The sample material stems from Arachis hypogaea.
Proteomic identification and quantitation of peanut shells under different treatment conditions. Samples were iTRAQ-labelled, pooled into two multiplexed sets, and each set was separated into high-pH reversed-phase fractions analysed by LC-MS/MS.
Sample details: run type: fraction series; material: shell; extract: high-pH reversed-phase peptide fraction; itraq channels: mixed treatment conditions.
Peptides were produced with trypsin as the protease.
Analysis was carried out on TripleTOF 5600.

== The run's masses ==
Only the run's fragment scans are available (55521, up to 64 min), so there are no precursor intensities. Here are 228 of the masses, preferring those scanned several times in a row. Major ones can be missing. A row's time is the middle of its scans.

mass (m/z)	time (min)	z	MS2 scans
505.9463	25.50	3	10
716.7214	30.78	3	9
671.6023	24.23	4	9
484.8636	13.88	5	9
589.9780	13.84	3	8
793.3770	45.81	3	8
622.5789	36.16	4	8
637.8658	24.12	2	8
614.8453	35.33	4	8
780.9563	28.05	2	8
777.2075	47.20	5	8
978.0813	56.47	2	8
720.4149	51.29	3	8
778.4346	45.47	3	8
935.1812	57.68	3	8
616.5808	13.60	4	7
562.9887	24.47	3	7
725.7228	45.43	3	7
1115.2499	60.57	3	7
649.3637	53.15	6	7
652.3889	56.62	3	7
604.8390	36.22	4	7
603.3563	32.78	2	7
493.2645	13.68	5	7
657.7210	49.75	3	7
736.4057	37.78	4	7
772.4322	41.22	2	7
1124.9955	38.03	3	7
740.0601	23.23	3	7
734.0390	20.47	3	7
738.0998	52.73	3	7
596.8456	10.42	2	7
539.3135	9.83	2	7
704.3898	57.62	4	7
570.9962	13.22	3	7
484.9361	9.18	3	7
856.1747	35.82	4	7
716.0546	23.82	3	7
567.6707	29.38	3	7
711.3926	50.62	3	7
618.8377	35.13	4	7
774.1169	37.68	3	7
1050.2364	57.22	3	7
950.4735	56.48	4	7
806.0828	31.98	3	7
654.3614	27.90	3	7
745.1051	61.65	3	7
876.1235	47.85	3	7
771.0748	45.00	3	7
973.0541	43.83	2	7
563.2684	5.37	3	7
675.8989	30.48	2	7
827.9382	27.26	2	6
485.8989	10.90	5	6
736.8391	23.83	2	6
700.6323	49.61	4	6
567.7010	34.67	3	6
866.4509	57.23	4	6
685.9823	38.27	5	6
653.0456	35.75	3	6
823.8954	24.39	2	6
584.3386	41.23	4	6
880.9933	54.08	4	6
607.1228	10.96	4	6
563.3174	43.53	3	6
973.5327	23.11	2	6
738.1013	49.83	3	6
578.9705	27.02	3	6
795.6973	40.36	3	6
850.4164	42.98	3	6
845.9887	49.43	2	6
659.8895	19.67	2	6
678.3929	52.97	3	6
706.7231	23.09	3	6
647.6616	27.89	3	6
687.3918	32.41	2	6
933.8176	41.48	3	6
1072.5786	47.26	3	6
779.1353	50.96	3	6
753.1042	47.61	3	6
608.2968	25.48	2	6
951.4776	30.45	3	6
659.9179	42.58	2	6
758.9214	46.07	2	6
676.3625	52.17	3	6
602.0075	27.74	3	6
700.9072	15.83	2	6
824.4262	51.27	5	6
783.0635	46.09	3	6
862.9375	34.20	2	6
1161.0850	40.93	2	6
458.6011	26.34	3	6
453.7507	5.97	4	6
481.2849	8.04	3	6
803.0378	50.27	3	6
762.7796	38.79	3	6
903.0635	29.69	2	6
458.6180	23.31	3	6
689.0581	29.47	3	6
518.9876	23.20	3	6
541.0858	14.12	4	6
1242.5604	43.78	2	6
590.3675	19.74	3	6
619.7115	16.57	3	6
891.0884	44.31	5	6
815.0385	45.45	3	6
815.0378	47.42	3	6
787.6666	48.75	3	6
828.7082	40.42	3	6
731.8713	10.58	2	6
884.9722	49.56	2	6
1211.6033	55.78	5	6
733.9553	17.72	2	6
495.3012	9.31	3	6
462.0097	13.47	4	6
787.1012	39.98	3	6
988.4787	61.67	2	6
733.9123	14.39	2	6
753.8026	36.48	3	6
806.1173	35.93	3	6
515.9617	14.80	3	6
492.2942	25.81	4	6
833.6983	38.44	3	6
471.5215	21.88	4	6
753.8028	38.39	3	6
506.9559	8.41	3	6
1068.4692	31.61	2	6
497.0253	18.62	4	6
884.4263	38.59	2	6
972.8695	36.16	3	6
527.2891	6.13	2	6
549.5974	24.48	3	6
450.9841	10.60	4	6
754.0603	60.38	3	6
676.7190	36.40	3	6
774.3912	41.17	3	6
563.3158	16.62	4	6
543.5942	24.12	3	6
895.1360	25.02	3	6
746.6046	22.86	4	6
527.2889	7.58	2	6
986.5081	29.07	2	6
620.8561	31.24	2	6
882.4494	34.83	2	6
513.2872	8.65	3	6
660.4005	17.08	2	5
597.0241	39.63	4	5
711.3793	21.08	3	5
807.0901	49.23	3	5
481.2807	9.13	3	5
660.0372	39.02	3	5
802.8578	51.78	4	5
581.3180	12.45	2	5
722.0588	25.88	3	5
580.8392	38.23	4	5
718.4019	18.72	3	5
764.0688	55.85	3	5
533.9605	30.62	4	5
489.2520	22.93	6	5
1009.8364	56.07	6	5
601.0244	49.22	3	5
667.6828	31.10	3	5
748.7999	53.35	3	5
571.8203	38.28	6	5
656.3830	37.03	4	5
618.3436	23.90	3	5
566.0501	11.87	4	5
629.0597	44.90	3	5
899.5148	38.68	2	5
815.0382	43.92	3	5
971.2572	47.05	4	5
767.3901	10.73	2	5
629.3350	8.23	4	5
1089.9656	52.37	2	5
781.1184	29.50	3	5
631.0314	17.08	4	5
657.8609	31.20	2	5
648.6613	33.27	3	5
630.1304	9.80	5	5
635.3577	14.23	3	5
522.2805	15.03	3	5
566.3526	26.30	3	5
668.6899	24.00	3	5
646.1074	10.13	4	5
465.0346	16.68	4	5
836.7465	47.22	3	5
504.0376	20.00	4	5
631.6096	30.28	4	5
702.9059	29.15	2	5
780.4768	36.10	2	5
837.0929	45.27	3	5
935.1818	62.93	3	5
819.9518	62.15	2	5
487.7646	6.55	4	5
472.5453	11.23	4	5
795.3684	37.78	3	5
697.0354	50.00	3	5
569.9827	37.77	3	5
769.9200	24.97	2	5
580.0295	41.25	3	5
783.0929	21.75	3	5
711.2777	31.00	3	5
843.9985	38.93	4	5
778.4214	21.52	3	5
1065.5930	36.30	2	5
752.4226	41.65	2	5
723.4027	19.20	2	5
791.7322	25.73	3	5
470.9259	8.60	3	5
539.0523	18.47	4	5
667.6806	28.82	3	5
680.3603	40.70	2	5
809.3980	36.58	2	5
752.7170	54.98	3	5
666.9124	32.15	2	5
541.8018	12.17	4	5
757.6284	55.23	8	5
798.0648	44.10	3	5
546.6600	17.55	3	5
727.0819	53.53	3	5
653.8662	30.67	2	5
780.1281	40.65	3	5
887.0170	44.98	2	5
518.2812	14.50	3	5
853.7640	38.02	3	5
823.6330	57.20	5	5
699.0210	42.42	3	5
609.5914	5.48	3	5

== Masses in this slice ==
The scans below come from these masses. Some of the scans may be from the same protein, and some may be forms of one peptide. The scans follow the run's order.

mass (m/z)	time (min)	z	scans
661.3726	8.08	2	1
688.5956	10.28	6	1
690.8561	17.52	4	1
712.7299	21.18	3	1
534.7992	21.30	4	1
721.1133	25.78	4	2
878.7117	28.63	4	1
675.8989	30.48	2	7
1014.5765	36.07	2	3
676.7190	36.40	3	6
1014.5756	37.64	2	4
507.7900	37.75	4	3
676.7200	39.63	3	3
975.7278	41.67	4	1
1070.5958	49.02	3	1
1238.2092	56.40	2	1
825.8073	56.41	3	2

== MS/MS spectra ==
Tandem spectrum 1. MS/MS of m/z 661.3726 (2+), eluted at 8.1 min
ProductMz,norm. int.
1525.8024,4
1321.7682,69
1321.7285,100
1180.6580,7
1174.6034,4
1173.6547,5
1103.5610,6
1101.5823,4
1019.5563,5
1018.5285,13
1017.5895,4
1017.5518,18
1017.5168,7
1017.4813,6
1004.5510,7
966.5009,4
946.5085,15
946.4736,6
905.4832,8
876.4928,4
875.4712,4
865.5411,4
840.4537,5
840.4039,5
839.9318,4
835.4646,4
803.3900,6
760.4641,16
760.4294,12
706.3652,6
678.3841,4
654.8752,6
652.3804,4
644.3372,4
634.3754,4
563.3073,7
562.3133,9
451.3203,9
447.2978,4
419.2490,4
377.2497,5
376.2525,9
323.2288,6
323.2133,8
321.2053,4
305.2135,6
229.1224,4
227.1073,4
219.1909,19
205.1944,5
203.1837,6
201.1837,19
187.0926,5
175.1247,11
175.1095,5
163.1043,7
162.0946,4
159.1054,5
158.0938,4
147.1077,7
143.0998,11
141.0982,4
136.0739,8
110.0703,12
Plausible peptides: {"(+304.21)-AADGSVLTQR": "90%"}
Protein: Arf-GAP domain-containing protein (Ahy_A05g023106, A0A445D2X9)
What each peak is: 158.0938: y1-NH3, 305.2135: cleaved tag, 376.2525: b1, 562.3133: b3, 706.3652: b5, 760.4294: y7, 875.4712: y8, 946.5085: y9, 1019.5563: b8, 1321.7285: prec

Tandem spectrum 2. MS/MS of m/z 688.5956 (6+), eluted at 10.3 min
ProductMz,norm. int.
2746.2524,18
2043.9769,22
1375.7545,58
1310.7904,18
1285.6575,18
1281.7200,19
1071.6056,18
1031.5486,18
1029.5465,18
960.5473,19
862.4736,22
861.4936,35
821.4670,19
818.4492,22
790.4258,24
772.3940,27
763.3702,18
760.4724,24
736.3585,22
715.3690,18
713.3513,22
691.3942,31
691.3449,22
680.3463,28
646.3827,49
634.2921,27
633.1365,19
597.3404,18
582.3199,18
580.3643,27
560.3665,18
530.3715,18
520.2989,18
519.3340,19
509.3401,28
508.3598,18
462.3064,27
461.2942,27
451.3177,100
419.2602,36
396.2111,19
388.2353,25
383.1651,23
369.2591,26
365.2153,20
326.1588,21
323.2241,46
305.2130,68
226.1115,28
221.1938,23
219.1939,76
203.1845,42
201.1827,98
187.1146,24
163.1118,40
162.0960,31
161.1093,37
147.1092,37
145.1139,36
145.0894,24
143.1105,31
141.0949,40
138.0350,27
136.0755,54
Plausible peptides: no peptide assigned

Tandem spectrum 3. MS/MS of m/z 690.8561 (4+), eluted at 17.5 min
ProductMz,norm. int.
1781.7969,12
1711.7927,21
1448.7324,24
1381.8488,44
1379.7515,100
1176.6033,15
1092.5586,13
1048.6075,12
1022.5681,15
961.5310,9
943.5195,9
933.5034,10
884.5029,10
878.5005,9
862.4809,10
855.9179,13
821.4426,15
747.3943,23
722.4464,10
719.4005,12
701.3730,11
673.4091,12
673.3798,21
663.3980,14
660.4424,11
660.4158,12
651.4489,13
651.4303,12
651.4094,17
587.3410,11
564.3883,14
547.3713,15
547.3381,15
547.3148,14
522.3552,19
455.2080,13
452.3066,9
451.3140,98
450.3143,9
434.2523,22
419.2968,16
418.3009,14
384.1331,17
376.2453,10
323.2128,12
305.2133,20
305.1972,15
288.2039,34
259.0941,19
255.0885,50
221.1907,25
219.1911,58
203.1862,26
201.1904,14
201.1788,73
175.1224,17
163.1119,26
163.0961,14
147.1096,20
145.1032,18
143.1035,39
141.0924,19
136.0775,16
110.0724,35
Plausible peptides: {"(+304.21)-ELISHYESQGM(+15.99)DAQEASIK(+304.21)": "99%"}
Protein: Uncharacterized protein (Ahy_B08g090036, A0A444XZG5)
What each peak is: 110.0724: immonium H, 136.0775: immonium Y, 434.2523: b1, 451.3140: y1, 547.3381: b2, 547.3713: y2-NH3, 564.3883: y2, 651.4303: y3, 660.4158: b3, 855.9179: b12(2+), 884.5029: b5, 1176.6033: b7, 1448.7324: b10, 1781.7969: b13

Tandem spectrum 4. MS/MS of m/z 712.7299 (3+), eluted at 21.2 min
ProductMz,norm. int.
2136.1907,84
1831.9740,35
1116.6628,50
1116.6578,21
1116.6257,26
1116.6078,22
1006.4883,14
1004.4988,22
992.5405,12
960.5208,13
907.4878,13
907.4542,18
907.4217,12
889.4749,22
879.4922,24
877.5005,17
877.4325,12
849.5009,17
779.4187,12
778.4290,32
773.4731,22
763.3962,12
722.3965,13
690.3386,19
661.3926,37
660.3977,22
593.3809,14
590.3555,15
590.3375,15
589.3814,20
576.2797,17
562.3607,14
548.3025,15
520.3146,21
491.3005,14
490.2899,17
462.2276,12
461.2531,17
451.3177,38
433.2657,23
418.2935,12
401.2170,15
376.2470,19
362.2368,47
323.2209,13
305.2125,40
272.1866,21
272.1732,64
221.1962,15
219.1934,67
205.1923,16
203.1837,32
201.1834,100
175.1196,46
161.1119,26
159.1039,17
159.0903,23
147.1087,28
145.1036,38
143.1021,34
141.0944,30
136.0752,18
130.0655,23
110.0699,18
Plausible peptides: {"(+304.21)-GWTNSGLPWK(+304.21)EPR": "99%"}
Protein: Rhodanese domain-containing protein (Ahy_A08g041076, A0A445C1K3)
What each peak is: 159.0903: immonium W, 175.1196: y1, 272.1732: y2, 305.2125: cleaved tag, 362.2368: b1, 401.2170: y3, 520.3146: a2, 548.3025: b2, 763.3962: b4, 907.4542: b6, 1116.6578: y6, 2136.1907: prec

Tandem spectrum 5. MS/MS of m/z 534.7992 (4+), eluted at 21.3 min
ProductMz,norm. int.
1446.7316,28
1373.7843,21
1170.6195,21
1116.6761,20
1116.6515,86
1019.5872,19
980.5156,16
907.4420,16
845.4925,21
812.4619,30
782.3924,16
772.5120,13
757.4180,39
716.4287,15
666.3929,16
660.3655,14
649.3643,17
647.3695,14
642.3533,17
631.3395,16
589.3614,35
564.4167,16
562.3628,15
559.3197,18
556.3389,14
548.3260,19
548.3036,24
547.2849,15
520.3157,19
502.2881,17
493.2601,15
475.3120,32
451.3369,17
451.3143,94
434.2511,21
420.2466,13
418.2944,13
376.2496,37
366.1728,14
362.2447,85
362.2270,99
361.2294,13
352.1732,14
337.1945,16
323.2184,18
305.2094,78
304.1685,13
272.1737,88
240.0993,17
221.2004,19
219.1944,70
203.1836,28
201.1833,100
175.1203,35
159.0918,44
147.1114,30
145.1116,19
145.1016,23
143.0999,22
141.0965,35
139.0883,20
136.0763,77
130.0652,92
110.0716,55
Same neutral mass as scan 4, in a different charge state and at about the same time. The peaks in common include that scan's b1, b2, b6, y1, y2 and y6.
Plausible peptides: {"(+304.21)-GWTNSGLPWK(+304.21)EPR": "99%"}
Protein: Rhodanese domain-containing protein (Ahy_A08g041076, A0A445C1K3)
What each peak is: 159.0918: immonium W, 175.1203: y1, 272.1737: y2, 362.2270: b1, 520.3157: a2, 548.3036: b2, 631.3395: b3-H2O, 649.3643: b3, 907.4420: b6, 1019.5872: y5, 1116.6515: y6, 1373.7843: y9

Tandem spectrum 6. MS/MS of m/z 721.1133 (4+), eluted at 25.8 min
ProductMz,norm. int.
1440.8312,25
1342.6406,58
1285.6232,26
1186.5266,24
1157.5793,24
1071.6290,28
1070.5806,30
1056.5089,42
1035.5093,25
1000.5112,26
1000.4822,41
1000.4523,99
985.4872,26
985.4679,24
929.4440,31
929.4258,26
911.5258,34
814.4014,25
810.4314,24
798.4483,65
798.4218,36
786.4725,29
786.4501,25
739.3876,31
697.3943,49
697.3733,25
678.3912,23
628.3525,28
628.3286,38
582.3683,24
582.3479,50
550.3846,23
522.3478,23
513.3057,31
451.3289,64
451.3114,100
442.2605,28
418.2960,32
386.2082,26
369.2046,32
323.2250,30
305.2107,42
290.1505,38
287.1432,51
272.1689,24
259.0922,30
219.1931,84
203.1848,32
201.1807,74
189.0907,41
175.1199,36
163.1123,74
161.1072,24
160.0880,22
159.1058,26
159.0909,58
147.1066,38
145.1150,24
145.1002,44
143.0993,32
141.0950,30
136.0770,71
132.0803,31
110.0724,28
Plausible peptides: {"(+304.21)-HAN(+0.98)GEN(+0.98)AWVGIDGNTGAITDMK(+304.21)": "95%"}
Protein: T-complex protein 1 subunit gamma (Ahy_B09g097473, A0A444XPS3)
What each peak is: 110.0724: immonium H, 159.0909: immonium W, 305.2107: cleaved tag, 451.3114: y1, 513.3057: b2, 582.3683: y2, 628.3286: b3, 697.3943: y3, 798.4218: y4, 814.4014: b5, 911.5258: y5, 929.4258: b6, 1000.4523: b7, 1186.5266: b8, 1285.6232: b9, 1342.6406: b10

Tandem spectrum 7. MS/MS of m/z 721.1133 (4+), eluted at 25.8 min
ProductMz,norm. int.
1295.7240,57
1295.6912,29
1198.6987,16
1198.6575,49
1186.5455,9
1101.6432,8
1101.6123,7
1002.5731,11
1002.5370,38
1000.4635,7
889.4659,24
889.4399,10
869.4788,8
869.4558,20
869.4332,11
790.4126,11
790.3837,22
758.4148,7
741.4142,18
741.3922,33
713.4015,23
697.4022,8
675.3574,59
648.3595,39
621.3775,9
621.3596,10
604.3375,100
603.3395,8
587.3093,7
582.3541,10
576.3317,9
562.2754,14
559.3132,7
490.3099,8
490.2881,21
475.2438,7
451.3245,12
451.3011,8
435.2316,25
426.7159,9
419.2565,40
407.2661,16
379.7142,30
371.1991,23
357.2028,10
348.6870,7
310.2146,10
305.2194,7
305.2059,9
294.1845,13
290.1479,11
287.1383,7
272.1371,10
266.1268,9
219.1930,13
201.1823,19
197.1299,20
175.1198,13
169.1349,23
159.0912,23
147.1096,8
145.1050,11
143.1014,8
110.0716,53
Plausible peptides: {"(+304.21)-HAN(+0.98)GEN(+0.98)AWVGIDGNTGAITDMK(+304.21)": "25%"}
Protein: T-complex protein 1 subunit gamma (Ahy_B09g097473, A0A444XPS3), if the peptide is right
What each peak is: 110.0716: immonium H, 159.0912: immonium W, 451.3245: y1, 582.3541: y2, 790.4126: y13-NH3(2+), 1000.4635: b7, 1186.5455: b8

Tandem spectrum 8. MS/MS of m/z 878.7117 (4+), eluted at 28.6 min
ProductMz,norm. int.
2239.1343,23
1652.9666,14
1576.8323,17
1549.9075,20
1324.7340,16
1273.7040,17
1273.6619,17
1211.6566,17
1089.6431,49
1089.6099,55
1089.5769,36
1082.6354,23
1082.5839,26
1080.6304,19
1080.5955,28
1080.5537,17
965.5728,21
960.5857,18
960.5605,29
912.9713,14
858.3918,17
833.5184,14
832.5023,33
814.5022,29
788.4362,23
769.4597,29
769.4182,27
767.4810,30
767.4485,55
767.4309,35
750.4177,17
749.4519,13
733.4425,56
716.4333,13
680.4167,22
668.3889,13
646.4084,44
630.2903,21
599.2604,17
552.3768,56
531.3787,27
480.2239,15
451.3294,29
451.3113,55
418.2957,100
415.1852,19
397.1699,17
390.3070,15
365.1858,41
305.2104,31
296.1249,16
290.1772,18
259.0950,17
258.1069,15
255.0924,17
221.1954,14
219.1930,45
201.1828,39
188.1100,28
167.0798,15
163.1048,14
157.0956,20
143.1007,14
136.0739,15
Plausible peptides: {"(+304.21)-IIDSVQEPSPSETPSSTQEIDSISQTK(+304.21)": "99%"}
Protein: NAD(P)-binding domain-containing protein (Ahy_B03g068152, A0A445A8S7)
What each peak is: 258.1069: int QE, 305.2104: cleaved tag, 390.3070: a1, 418.2957: b1, 451.3113: y1, 531.3787: b2, 552.3768: y2, 646.4084: b3, 680.4167: y3, 733.4425: b4, 749.4519: y4-H2O, 750.4177: y4-NH3, 767.4485: y4, 814.5022: b5-H2O, 832.5023: b5, 912.9713: y14(2+), 960.5605: b6, 1082.5839: y7, 1089.6099: b7, 1273.7040: b9, 1324.7340: y9, 2239.1343: y18

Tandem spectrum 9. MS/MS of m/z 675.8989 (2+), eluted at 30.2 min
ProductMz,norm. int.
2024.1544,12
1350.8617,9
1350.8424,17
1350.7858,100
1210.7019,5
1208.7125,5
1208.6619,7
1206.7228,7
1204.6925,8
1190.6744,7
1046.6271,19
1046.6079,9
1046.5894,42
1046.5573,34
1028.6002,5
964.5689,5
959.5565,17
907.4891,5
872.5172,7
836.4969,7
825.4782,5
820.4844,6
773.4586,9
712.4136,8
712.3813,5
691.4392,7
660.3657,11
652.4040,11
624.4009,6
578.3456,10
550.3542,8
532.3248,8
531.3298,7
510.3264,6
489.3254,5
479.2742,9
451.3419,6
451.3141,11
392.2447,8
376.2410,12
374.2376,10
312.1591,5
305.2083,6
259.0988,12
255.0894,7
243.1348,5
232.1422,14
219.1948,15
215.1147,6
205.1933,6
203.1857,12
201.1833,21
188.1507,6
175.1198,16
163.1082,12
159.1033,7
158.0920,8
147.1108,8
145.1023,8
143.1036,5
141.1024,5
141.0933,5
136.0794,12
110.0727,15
Plausible peptides: {"(+304.21)-SSVLESIVGR": "99%"}
Protein: Dynamin-related protein 1E (Ahy_A06g029976, A0A445CUQ5)
What each peak is: 158.0920: y1-NH3, 175.1198: y1, 215.1147: y2-NH3, 232.1422: y2, 392.2447: b1, 479.2742: b2, 531.3298: y5, 550.3542: a3, 578.3456: b3, 660.3657: y6, 691.4392: b4, 773.4586: y7, 820.4844: b5, 872.5172: y8, 907.4891: b6, 959.5565: y9

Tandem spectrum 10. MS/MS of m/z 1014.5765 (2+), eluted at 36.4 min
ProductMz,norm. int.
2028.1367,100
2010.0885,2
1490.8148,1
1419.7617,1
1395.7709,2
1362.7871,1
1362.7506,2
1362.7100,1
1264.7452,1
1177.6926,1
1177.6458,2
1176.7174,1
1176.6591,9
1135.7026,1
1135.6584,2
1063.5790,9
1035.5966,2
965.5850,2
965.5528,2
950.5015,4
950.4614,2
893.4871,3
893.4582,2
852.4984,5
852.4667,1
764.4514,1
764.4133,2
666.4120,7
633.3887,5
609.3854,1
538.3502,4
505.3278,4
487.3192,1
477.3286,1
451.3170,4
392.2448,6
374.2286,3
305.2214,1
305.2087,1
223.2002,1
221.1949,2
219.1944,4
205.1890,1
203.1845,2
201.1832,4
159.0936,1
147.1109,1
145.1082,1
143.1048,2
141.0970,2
Plausible peptides: {"(+304.21)-SIQMEGLLWGASK(+304.21)": "99%"}
Protein: Translation elongation factor EF1B beta/delta subunit guanine nucleotide exchange domain-containing protein (Ahy_B03g068326, A0A445A9D0)
What each peak is: 159.0936: immonium W, 392.2448: b1, 451.3170: y1, 477.3286: a2, 487.3192: b2-H2O, 505.3278: b2, 538.3502: y2, 609.3854: y3, 633.3887: b3, 666.4120: y4, 764.4133: b4, 852.4984: y5, 893.4582: b5, 950.5015: b6, 965.5850: y6, 1063.5790: b7, 1135.6584: y8, 1176.6591: b8, 1264.7452: y9, 1362.7506: b9, 1395.7709: y10, 1419.7617: b10, 1490.8148: b11, 2028.1367: prec

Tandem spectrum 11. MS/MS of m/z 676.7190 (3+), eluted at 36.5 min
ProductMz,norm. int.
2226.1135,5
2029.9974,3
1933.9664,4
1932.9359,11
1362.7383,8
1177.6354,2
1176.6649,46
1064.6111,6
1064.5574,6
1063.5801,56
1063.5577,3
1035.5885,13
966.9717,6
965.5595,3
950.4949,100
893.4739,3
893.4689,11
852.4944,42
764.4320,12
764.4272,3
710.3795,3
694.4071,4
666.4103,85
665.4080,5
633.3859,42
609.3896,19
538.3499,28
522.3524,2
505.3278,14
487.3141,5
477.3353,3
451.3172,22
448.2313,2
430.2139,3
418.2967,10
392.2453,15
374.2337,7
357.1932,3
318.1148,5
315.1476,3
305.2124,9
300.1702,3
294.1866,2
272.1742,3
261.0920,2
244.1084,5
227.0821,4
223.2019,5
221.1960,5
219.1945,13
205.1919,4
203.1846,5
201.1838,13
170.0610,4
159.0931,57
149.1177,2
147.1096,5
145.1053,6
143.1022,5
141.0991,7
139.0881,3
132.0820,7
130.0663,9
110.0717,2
Same neutral mass as scan 10, in a different charge state and at about the same time. The peaks in common include that scan's b7, b8, b9, y1, y2, y3, y4 and y5.
Plausible peptides: {"(+304.21)-SIQMEGLLWGASK(+304.21)": "99%"}
Protein: Translation elongation factor EF1B beta/delta subunit guanine nucleotide exchange domain-containing protein (Ahy_B03g068326, A0A445A9D0)
What each peak is: 159.0931: immonium W, 244.1084: int WG, 261.0920: int ME, 272.1742: int LW-CO, 300.1702: int LW, 305.2124: cleaved tag, 315.1476: int WGA, 357.1932: int LWG, 392.2453: b1, 451.3172: y1, 477.3353: a2, 487.3141: b2-H2O, 505.3278: b2, 538.3499: y2, 609.3896: y3, 633.3859: b3, 666.4103: y4, 764.4272: b4, 852.4944: y5, 893.4689: b5, 950.4949: b6, 965.5595: y6, 1063.5801: b7, 1176.6649: b8, 1362.7383: b9

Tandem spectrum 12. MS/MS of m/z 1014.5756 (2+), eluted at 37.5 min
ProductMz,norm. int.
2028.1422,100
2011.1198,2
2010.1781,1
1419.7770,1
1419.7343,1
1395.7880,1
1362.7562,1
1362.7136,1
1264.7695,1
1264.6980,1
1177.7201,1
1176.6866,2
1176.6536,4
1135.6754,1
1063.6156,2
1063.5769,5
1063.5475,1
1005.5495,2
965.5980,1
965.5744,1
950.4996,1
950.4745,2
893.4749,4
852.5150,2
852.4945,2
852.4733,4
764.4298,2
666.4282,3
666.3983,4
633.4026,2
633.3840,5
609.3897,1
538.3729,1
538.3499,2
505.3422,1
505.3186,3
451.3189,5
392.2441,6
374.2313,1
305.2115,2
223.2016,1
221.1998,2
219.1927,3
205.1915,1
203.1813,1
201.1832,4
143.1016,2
Same neutral mass as scan 11, in a different charge state. Shared peaks include that scan's b8, b9, y1, y2, y3, y4, y5 and y6.
Plausible peptides: {"(+304.21)-SIQMEGLLWGASK(+304.21)": "99%"}
Protein: Translation elongation factor EF1B beta/delta subunit guanine nucleotide exchange domain-containing protein (Ahy_B03g068326, A0A445A9D0)
What each peak is: 305.2115: cleaved tag, 392.2441: b1, 451.3189: y1, 538.3499: y2, 609.3897: y3, 633.3840: b3, 666.3983: y4, 764.4298: b4, 852.4945: y5, 893.4749: b5, 950.4996: b6, 965.5744: y6, 1005.5495: prec-H2O(2+), 1063.5769: b7, 1135.6754: y8, 1176.6536: b8, 1264.6980: y9, 1362.7562: b9, 1395.7880: y10, 1419.7770: b10, 2028.1422: prec

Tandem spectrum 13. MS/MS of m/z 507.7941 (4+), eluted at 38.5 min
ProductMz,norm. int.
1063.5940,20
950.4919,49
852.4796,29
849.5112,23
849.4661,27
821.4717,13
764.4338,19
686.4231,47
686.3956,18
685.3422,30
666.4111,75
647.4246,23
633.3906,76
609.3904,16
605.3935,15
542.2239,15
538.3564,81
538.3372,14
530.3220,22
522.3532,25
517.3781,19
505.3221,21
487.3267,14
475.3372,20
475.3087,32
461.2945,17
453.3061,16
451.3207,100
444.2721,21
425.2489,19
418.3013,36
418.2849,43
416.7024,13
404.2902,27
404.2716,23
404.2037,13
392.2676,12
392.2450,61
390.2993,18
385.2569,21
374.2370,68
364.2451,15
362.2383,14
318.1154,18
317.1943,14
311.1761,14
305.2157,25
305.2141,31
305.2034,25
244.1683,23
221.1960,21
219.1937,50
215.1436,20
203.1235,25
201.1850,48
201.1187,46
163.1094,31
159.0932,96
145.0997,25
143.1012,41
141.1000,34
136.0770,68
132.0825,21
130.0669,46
The same neutral mass as scan 10, in a different charge state, but 2 min later. The peaks in common include that scan's b3, b6, b7, y1, y2, y3, y4 and y5.
Plausible peptides: {"(+304.21)-SIQMEGLLWGASK(+304.21)": "99%"}
Protein: Translation elongation factor EF1B beta/delta subunit guanine nucleotide exchange domain-containing protein (Ahy_B03g068326, A0A445A9D0)
What each peak is: 159.0932: immonium W, 305.2034: y3(2+), 305.2141: cleaved tag, 318.1154: int MEG, 364.2451: a1, 392.2450: b1, 451.3207: y1, 487.3267: b2-H2O, 505.3221: b2, 538.3564: y2, 605.3935: a3, 609.3904: y3, 633.3906: b3, 666.4111: y4, 764.4338: b4, 852.4796: y5, 950.4919: b6, 1063.5940: b7

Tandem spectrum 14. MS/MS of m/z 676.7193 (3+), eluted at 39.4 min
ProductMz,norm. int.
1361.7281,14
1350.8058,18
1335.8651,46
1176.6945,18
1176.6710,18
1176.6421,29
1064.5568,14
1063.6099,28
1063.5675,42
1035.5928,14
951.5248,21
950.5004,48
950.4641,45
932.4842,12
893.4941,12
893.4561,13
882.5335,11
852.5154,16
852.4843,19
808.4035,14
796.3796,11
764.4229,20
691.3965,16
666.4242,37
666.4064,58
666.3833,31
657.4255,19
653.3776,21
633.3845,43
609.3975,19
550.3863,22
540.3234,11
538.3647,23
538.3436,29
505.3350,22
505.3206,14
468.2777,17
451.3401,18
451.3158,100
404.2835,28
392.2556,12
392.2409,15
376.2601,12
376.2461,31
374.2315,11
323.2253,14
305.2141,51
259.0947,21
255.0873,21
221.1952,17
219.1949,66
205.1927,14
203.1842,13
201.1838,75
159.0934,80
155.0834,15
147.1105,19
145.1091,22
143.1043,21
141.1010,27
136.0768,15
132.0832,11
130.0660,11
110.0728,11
The same neutral mass as scan 12, in a different charge state, but 2 min later. Shared peaks include that scan's b6, b7, b8, y1, y2, y3, y4 and y5.
Plausible peptides: {"(+304.21)-SIQMEGLLWGASK(+304.21)": "99%"}
Protein: Translation elongation factor EF1B beta/delta subunit guanine nucleotide exchange domain-containing protein (Ahy_B03g068326, A0A445A9D0)
What each peak is: 159.0934: immonium W, 305.2141: cleaved tag, 392.2409: b1, 451.3158: y1, 505.3350: b2, 538.3436: y2, 609.3975: y3, 633.3845: b3, 666.4064: y4, 764.4229: b4, 852.4843: y5, 893.4561: b5, 932.4842: b6-H2O, 950.5004: b6, 1063.5675: b7, 1176.6710: b8

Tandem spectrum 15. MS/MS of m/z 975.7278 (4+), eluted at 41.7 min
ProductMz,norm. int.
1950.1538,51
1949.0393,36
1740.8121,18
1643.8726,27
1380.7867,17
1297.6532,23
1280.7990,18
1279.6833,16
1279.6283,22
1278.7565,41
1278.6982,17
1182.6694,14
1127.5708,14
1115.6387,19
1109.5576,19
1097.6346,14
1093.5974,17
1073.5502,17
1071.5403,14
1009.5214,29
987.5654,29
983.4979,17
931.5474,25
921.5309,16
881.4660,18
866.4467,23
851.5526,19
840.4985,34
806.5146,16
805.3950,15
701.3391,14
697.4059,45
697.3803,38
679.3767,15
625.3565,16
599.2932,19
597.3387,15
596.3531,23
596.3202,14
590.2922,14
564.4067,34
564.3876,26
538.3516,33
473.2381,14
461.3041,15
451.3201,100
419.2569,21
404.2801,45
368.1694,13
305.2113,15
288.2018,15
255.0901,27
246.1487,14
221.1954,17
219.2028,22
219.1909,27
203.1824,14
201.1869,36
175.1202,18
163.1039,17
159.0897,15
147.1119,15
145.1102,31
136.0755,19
Plausible peptides: {"(+304.21)-SGFTPSQTETGNDMFSSLSSQQYQFGGFQK(+304.21)": "60%"}
Protein: ENTH domain-containing protein (Ahy_B06g085865, A0A444YVZ3), if the peptide is right
What each peak is: 136.0755: immonium Y, 305.2113: cleaved tag, 451.3201: y1, 679.3767: b4-H2O, 697.3803: b4, 840.4985: y5, 881.4660: b6, 987.5654: y6, 1009.5214: b7, 1278.6982: y8

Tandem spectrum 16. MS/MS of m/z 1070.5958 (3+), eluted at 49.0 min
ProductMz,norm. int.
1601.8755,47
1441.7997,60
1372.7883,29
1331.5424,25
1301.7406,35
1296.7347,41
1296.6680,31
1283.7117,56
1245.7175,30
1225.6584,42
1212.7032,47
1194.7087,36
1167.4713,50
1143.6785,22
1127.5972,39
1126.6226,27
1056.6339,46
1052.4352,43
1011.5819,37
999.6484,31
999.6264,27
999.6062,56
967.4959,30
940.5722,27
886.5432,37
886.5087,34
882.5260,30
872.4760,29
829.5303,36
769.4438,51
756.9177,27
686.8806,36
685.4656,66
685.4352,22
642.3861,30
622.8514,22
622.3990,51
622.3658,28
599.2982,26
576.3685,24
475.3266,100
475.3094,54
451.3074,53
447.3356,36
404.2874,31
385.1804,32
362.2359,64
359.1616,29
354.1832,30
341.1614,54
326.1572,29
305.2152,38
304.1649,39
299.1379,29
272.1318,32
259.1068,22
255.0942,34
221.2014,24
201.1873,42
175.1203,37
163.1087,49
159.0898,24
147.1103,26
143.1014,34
Plausible peptides: {"(+304.21)-GLPLGSGLGSSAASAAAAAVAVN(+0.98)EIFGNK(+304.21)": "98%"}
Protein: Homoserine kinase (Ahy_A02g007762, A0A445EDN7)
What each peak is: 305.2152: cleaved tag, 362.2359: b1, 475.3266: b2, 685.4656: b4, 769.4438: y4, 882.5260: y5, 886.5432: b7, 999.6062: b8, 1011.5819: y6, 1056.6339: b9, 1126.6226: y7, 1143.6785: b10, 1212.7032: b11-H2O, 1225.6584: y8, 1283.7117: b12-H2O, 1296.7347: y9, 1301.7406: b12, 1372.7883: b13, 1441.7997: b14-H2O, 1601.8755: b16

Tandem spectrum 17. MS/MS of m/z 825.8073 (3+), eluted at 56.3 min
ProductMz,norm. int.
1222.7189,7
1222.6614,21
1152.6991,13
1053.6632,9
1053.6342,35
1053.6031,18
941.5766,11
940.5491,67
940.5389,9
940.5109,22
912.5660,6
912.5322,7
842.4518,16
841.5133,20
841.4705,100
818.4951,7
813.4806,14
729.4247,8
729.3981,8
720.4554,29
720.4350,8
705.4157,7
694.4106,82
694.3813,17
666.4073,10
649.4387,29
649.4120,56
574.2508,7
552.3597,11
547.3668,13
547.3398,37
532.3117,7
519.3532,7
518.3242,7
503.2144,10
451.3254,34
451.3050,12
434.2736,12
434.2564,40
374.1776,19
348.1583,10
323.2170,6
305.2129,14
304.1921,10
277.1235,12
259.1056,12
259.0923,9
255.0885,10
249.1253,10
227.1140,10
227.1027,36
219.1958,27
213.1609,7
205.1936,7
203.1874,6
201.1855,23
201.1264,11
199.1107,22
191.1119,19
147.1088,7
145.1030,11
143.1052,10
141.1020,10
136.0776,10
Plausible peptides: {"(+304.21)-ELFFVLVTPEFEAPTK(+304.21)": "99%"}
Protein: Homoserine kinase (Ahy_A02g007762, A0A445EDN7)
What each peak is: 213.1609: int VL, 227.1027: int PE, 305.2129: cleaved tag, 348.1583: int FEA, 434.2564: b1, 451.3254: y1, 503.2144: int PEFE, 519.3532: a2, 547.3398: b2, 552.3597: y2, 574.2508: int PEFEA, 649.4120: y3, 666.4073: a3, 694.4106: b3, 720.4554: y4, 813.4806: a4, 841.4705: b4, 940.5491: b5, 1053.6342: b6, 1152.6991: b7, 1222.6614: y8

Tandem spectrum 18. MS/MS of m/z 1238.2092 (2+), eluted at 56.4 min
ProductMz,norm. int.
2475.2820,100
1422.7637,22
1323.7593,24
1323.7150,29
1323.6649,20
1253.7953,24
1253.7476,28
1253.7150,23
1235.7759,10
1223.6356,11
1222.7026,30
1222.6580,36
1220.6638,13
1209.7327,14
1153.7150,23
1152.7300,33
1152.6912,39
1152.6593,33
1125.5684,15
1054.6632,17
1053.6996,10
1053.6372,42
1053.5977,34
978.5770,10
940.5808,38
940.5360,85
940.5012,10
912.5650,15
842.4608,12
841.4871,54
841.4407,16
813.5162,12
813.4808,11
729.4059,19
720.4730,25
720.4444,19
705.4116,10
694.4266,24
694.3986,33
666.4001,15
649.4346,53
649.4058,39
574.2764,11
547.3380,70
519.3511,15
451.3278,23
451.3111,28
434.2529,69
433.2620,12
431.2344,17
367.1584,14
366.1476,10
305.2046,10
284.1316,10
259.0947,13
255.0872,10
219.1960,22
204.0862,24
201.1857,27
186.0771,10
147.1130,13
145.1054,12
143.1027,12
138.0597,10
Same neutral mass as scan 17, in a different charge state and at about the same time. Recurring here: that scan's b3, b4, b5, b6, b7, y3, y4 and y8.
Plausible peptides: {"(+304.21)-ELFFVLVTPEFEAPTK(+304.21)": "99%"}
Protein: Homoserine kinase (Ahy_A02g007762, A0A445EDN7)
What each peak is: 434.2529: b1, 451.3111: y1, 519.3511: a2, 547.3380: b2, 649.4058: y3, 666.4001: a3, 694.3986: b3, 720.4444: y4, 813.4808: a4, 841.4871: b4, 940.5360: b5, 1053.6372: b6, 1152.6912: b7, 1222.6580: y8, 1253.7476: b8, 1323.7150: y9, 1422.7637: y10

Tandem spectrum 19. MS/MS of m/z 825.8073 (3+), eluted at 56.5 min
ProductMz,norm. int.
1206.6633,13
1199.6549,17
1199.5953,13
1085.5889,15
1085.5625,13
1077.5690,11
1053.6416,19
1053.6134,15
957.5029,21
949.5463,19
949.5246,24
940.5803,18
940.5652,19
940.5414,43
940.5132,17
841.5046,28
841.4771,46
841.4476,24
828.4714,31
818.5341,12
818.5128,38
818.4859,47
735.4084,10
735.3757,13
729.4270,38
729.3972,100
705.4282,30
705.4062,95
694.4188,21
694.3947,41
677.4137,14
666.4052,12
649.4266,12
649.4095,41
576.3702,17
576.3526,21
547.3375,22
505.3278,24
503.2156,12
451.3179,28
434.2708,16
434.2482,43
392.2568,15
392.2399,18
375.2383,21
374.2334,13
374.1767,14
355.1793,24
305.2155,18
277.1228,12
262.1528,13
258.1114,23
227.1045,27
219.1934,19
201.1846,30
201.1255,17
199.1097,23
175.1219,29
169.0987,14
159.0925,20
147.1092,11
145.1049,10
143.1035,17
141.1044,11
Same precursor as scan 17 and at about the same time. Shared peaks include scan 17's b1, b2, b3, b4, b5, b6, y1 and y3.
Plausible peptides: {"(+304.21)-ELFFVLVTPEFEAPTK(+304.21)": "99%"}
Protein: Homoserine kinase (Ahy_A02g007762, A0A445EDN7)
What each peak is: 305.2155: cleaved tag, 434.2482: b1, 451.3179: y1, 547.3375: b2, 649.4266: y3, 666.4052: a3, 694.4188: b3, 841.4771: b4, 940.5414: b5, 1053.6416: b6
Probably co-isolated: (+304.21)-SLAELMQEANQEVPAWLSR [z=3] - 262.1528: y2, 375.2383: y3, 505.3278: b2, 576.3702: b3, 705.4062: b4, 828.4714: y7

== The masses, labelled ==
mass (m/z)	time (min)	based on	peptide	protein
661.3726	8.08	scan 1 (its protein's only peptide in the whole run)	(+304.21)-AADGSVLTQR	Arf-GAP domain-containing protein (A0A445D2X9) (rests on one peptide)
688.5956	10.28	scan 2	unknown	-
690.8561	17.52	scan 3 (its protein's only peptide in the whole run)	(+304.21)-ELISHYESQGM(+15.99)DAQEASIK(+304.21)	Uncharacterized protein (A0A444XZG5) (rests on one peptide)
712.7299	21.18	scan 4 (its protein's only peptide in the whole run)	(+304.21)-GWTNSGLPWK(+304.21)EPR	Rhodanese domain-containing protein (A0A445C1K3) (rests on one peptide)
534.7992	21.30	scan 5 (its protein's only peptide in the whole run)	(+304.21)-GWTNSGLPWK(+304.21)EPR	Rhodanese domain-containing protein (A0A445C1K3) (rests on one peptide)
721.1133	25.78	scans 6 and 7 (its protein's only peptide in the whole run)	(+304.21)-HAN(+0.98)GEN(+0.98)AWVGIDGNTGAITDMK(+304.21)	T-complex protein 1 subunit gamma (A0A444XPS3) (rests on one peptide)
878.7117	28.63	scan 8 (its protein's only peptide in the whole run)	(+304.21)-IIDSVQEPSPSETPSSTQEIDSISQTK(+304.21)	NAD(P)-binding domain-containing protein (A0A445A8S7) (rests on one peptide)
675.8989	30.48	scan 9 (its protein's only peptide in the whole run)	(+304.21)-SSVLESIVGR	Dynamin-related protein 1E (A0A445CUQ5) (rests on one peptide)
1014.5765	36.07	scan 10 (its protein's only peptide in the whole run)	(+304.21)-SIQMEGLLWGASK(+304.21)	Translation elongation factor EF1B beta/delta subunit guanine nucleotide exchange domain-containing protein (A0A445A9D0) (rests on one peptide)
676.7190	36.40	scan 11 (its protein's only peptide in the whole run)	(+304.21)-SIQMEGLLWGASK(+304.21)	Translation elongation factor EF1B beta/delta subunit guanine nucleotide exchange domain-containing protein (A0A445A9D0) (rests on one peptide)
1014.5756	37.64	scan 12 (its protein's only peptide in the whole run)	(+304.21)-SIQMEGLLWGASK(+304.21)	Translation elongation factor EF1B beta/delta subunit guanine nucleotide exchange domain-containing protein (A0A445A9D0) (rests on one peptide)
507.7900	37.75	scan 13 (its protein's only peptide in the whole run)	(+304.21)-SIQMEGLLWGASK(+304.21)	Translation elongation factor EF1B beta/delta subunit guanine nucleotide exchange domain-containing protein (A0A445A9D0) (rests on one peptide)
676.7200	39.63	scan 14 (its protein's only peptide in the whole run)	(+304.21)-SIQMEGLLWGASK(+304.21)	Translation elongation factor EF1B beta/delta subunit guanine nucleotide exchange domain-containing protein (A0A445A9D0) (rests on one peptide)
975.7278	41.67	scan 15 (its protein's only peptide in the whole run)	(+304.21)-SGFTPSQTETGNDMFSSLSSQQYQFGGFQK(+304.21) (uncertain)	ENTH domain-containing protein (A0A444YVZ3), if the peptide is right (rests on one peptide)
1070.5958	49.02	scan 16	(+304.21)-GLPLGSGLGSSAASAAAAAVAVN(+0.98)EIFGNK(+304.21)	Homoserine kinase (A0A445EDN7)
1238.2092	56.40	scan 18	(+304.21)-ELFFVLVTPEFEAPTK(+304.21)	Homoserine kinase (A0A445EDN7)
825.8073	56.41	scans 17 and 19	(+304.21)-ELFFVLVTPEFEAPTK(+304.21)	Homoserine kinase (A0A445EDN7)

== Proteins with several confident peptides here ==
- Scans 16, 17, 18 and 19: 2 peptides of Homoserine kinase (Ahy_A02g007762, A0A445EDN7). These scans cover residues 162-190 and 244-259 of its 425 residues.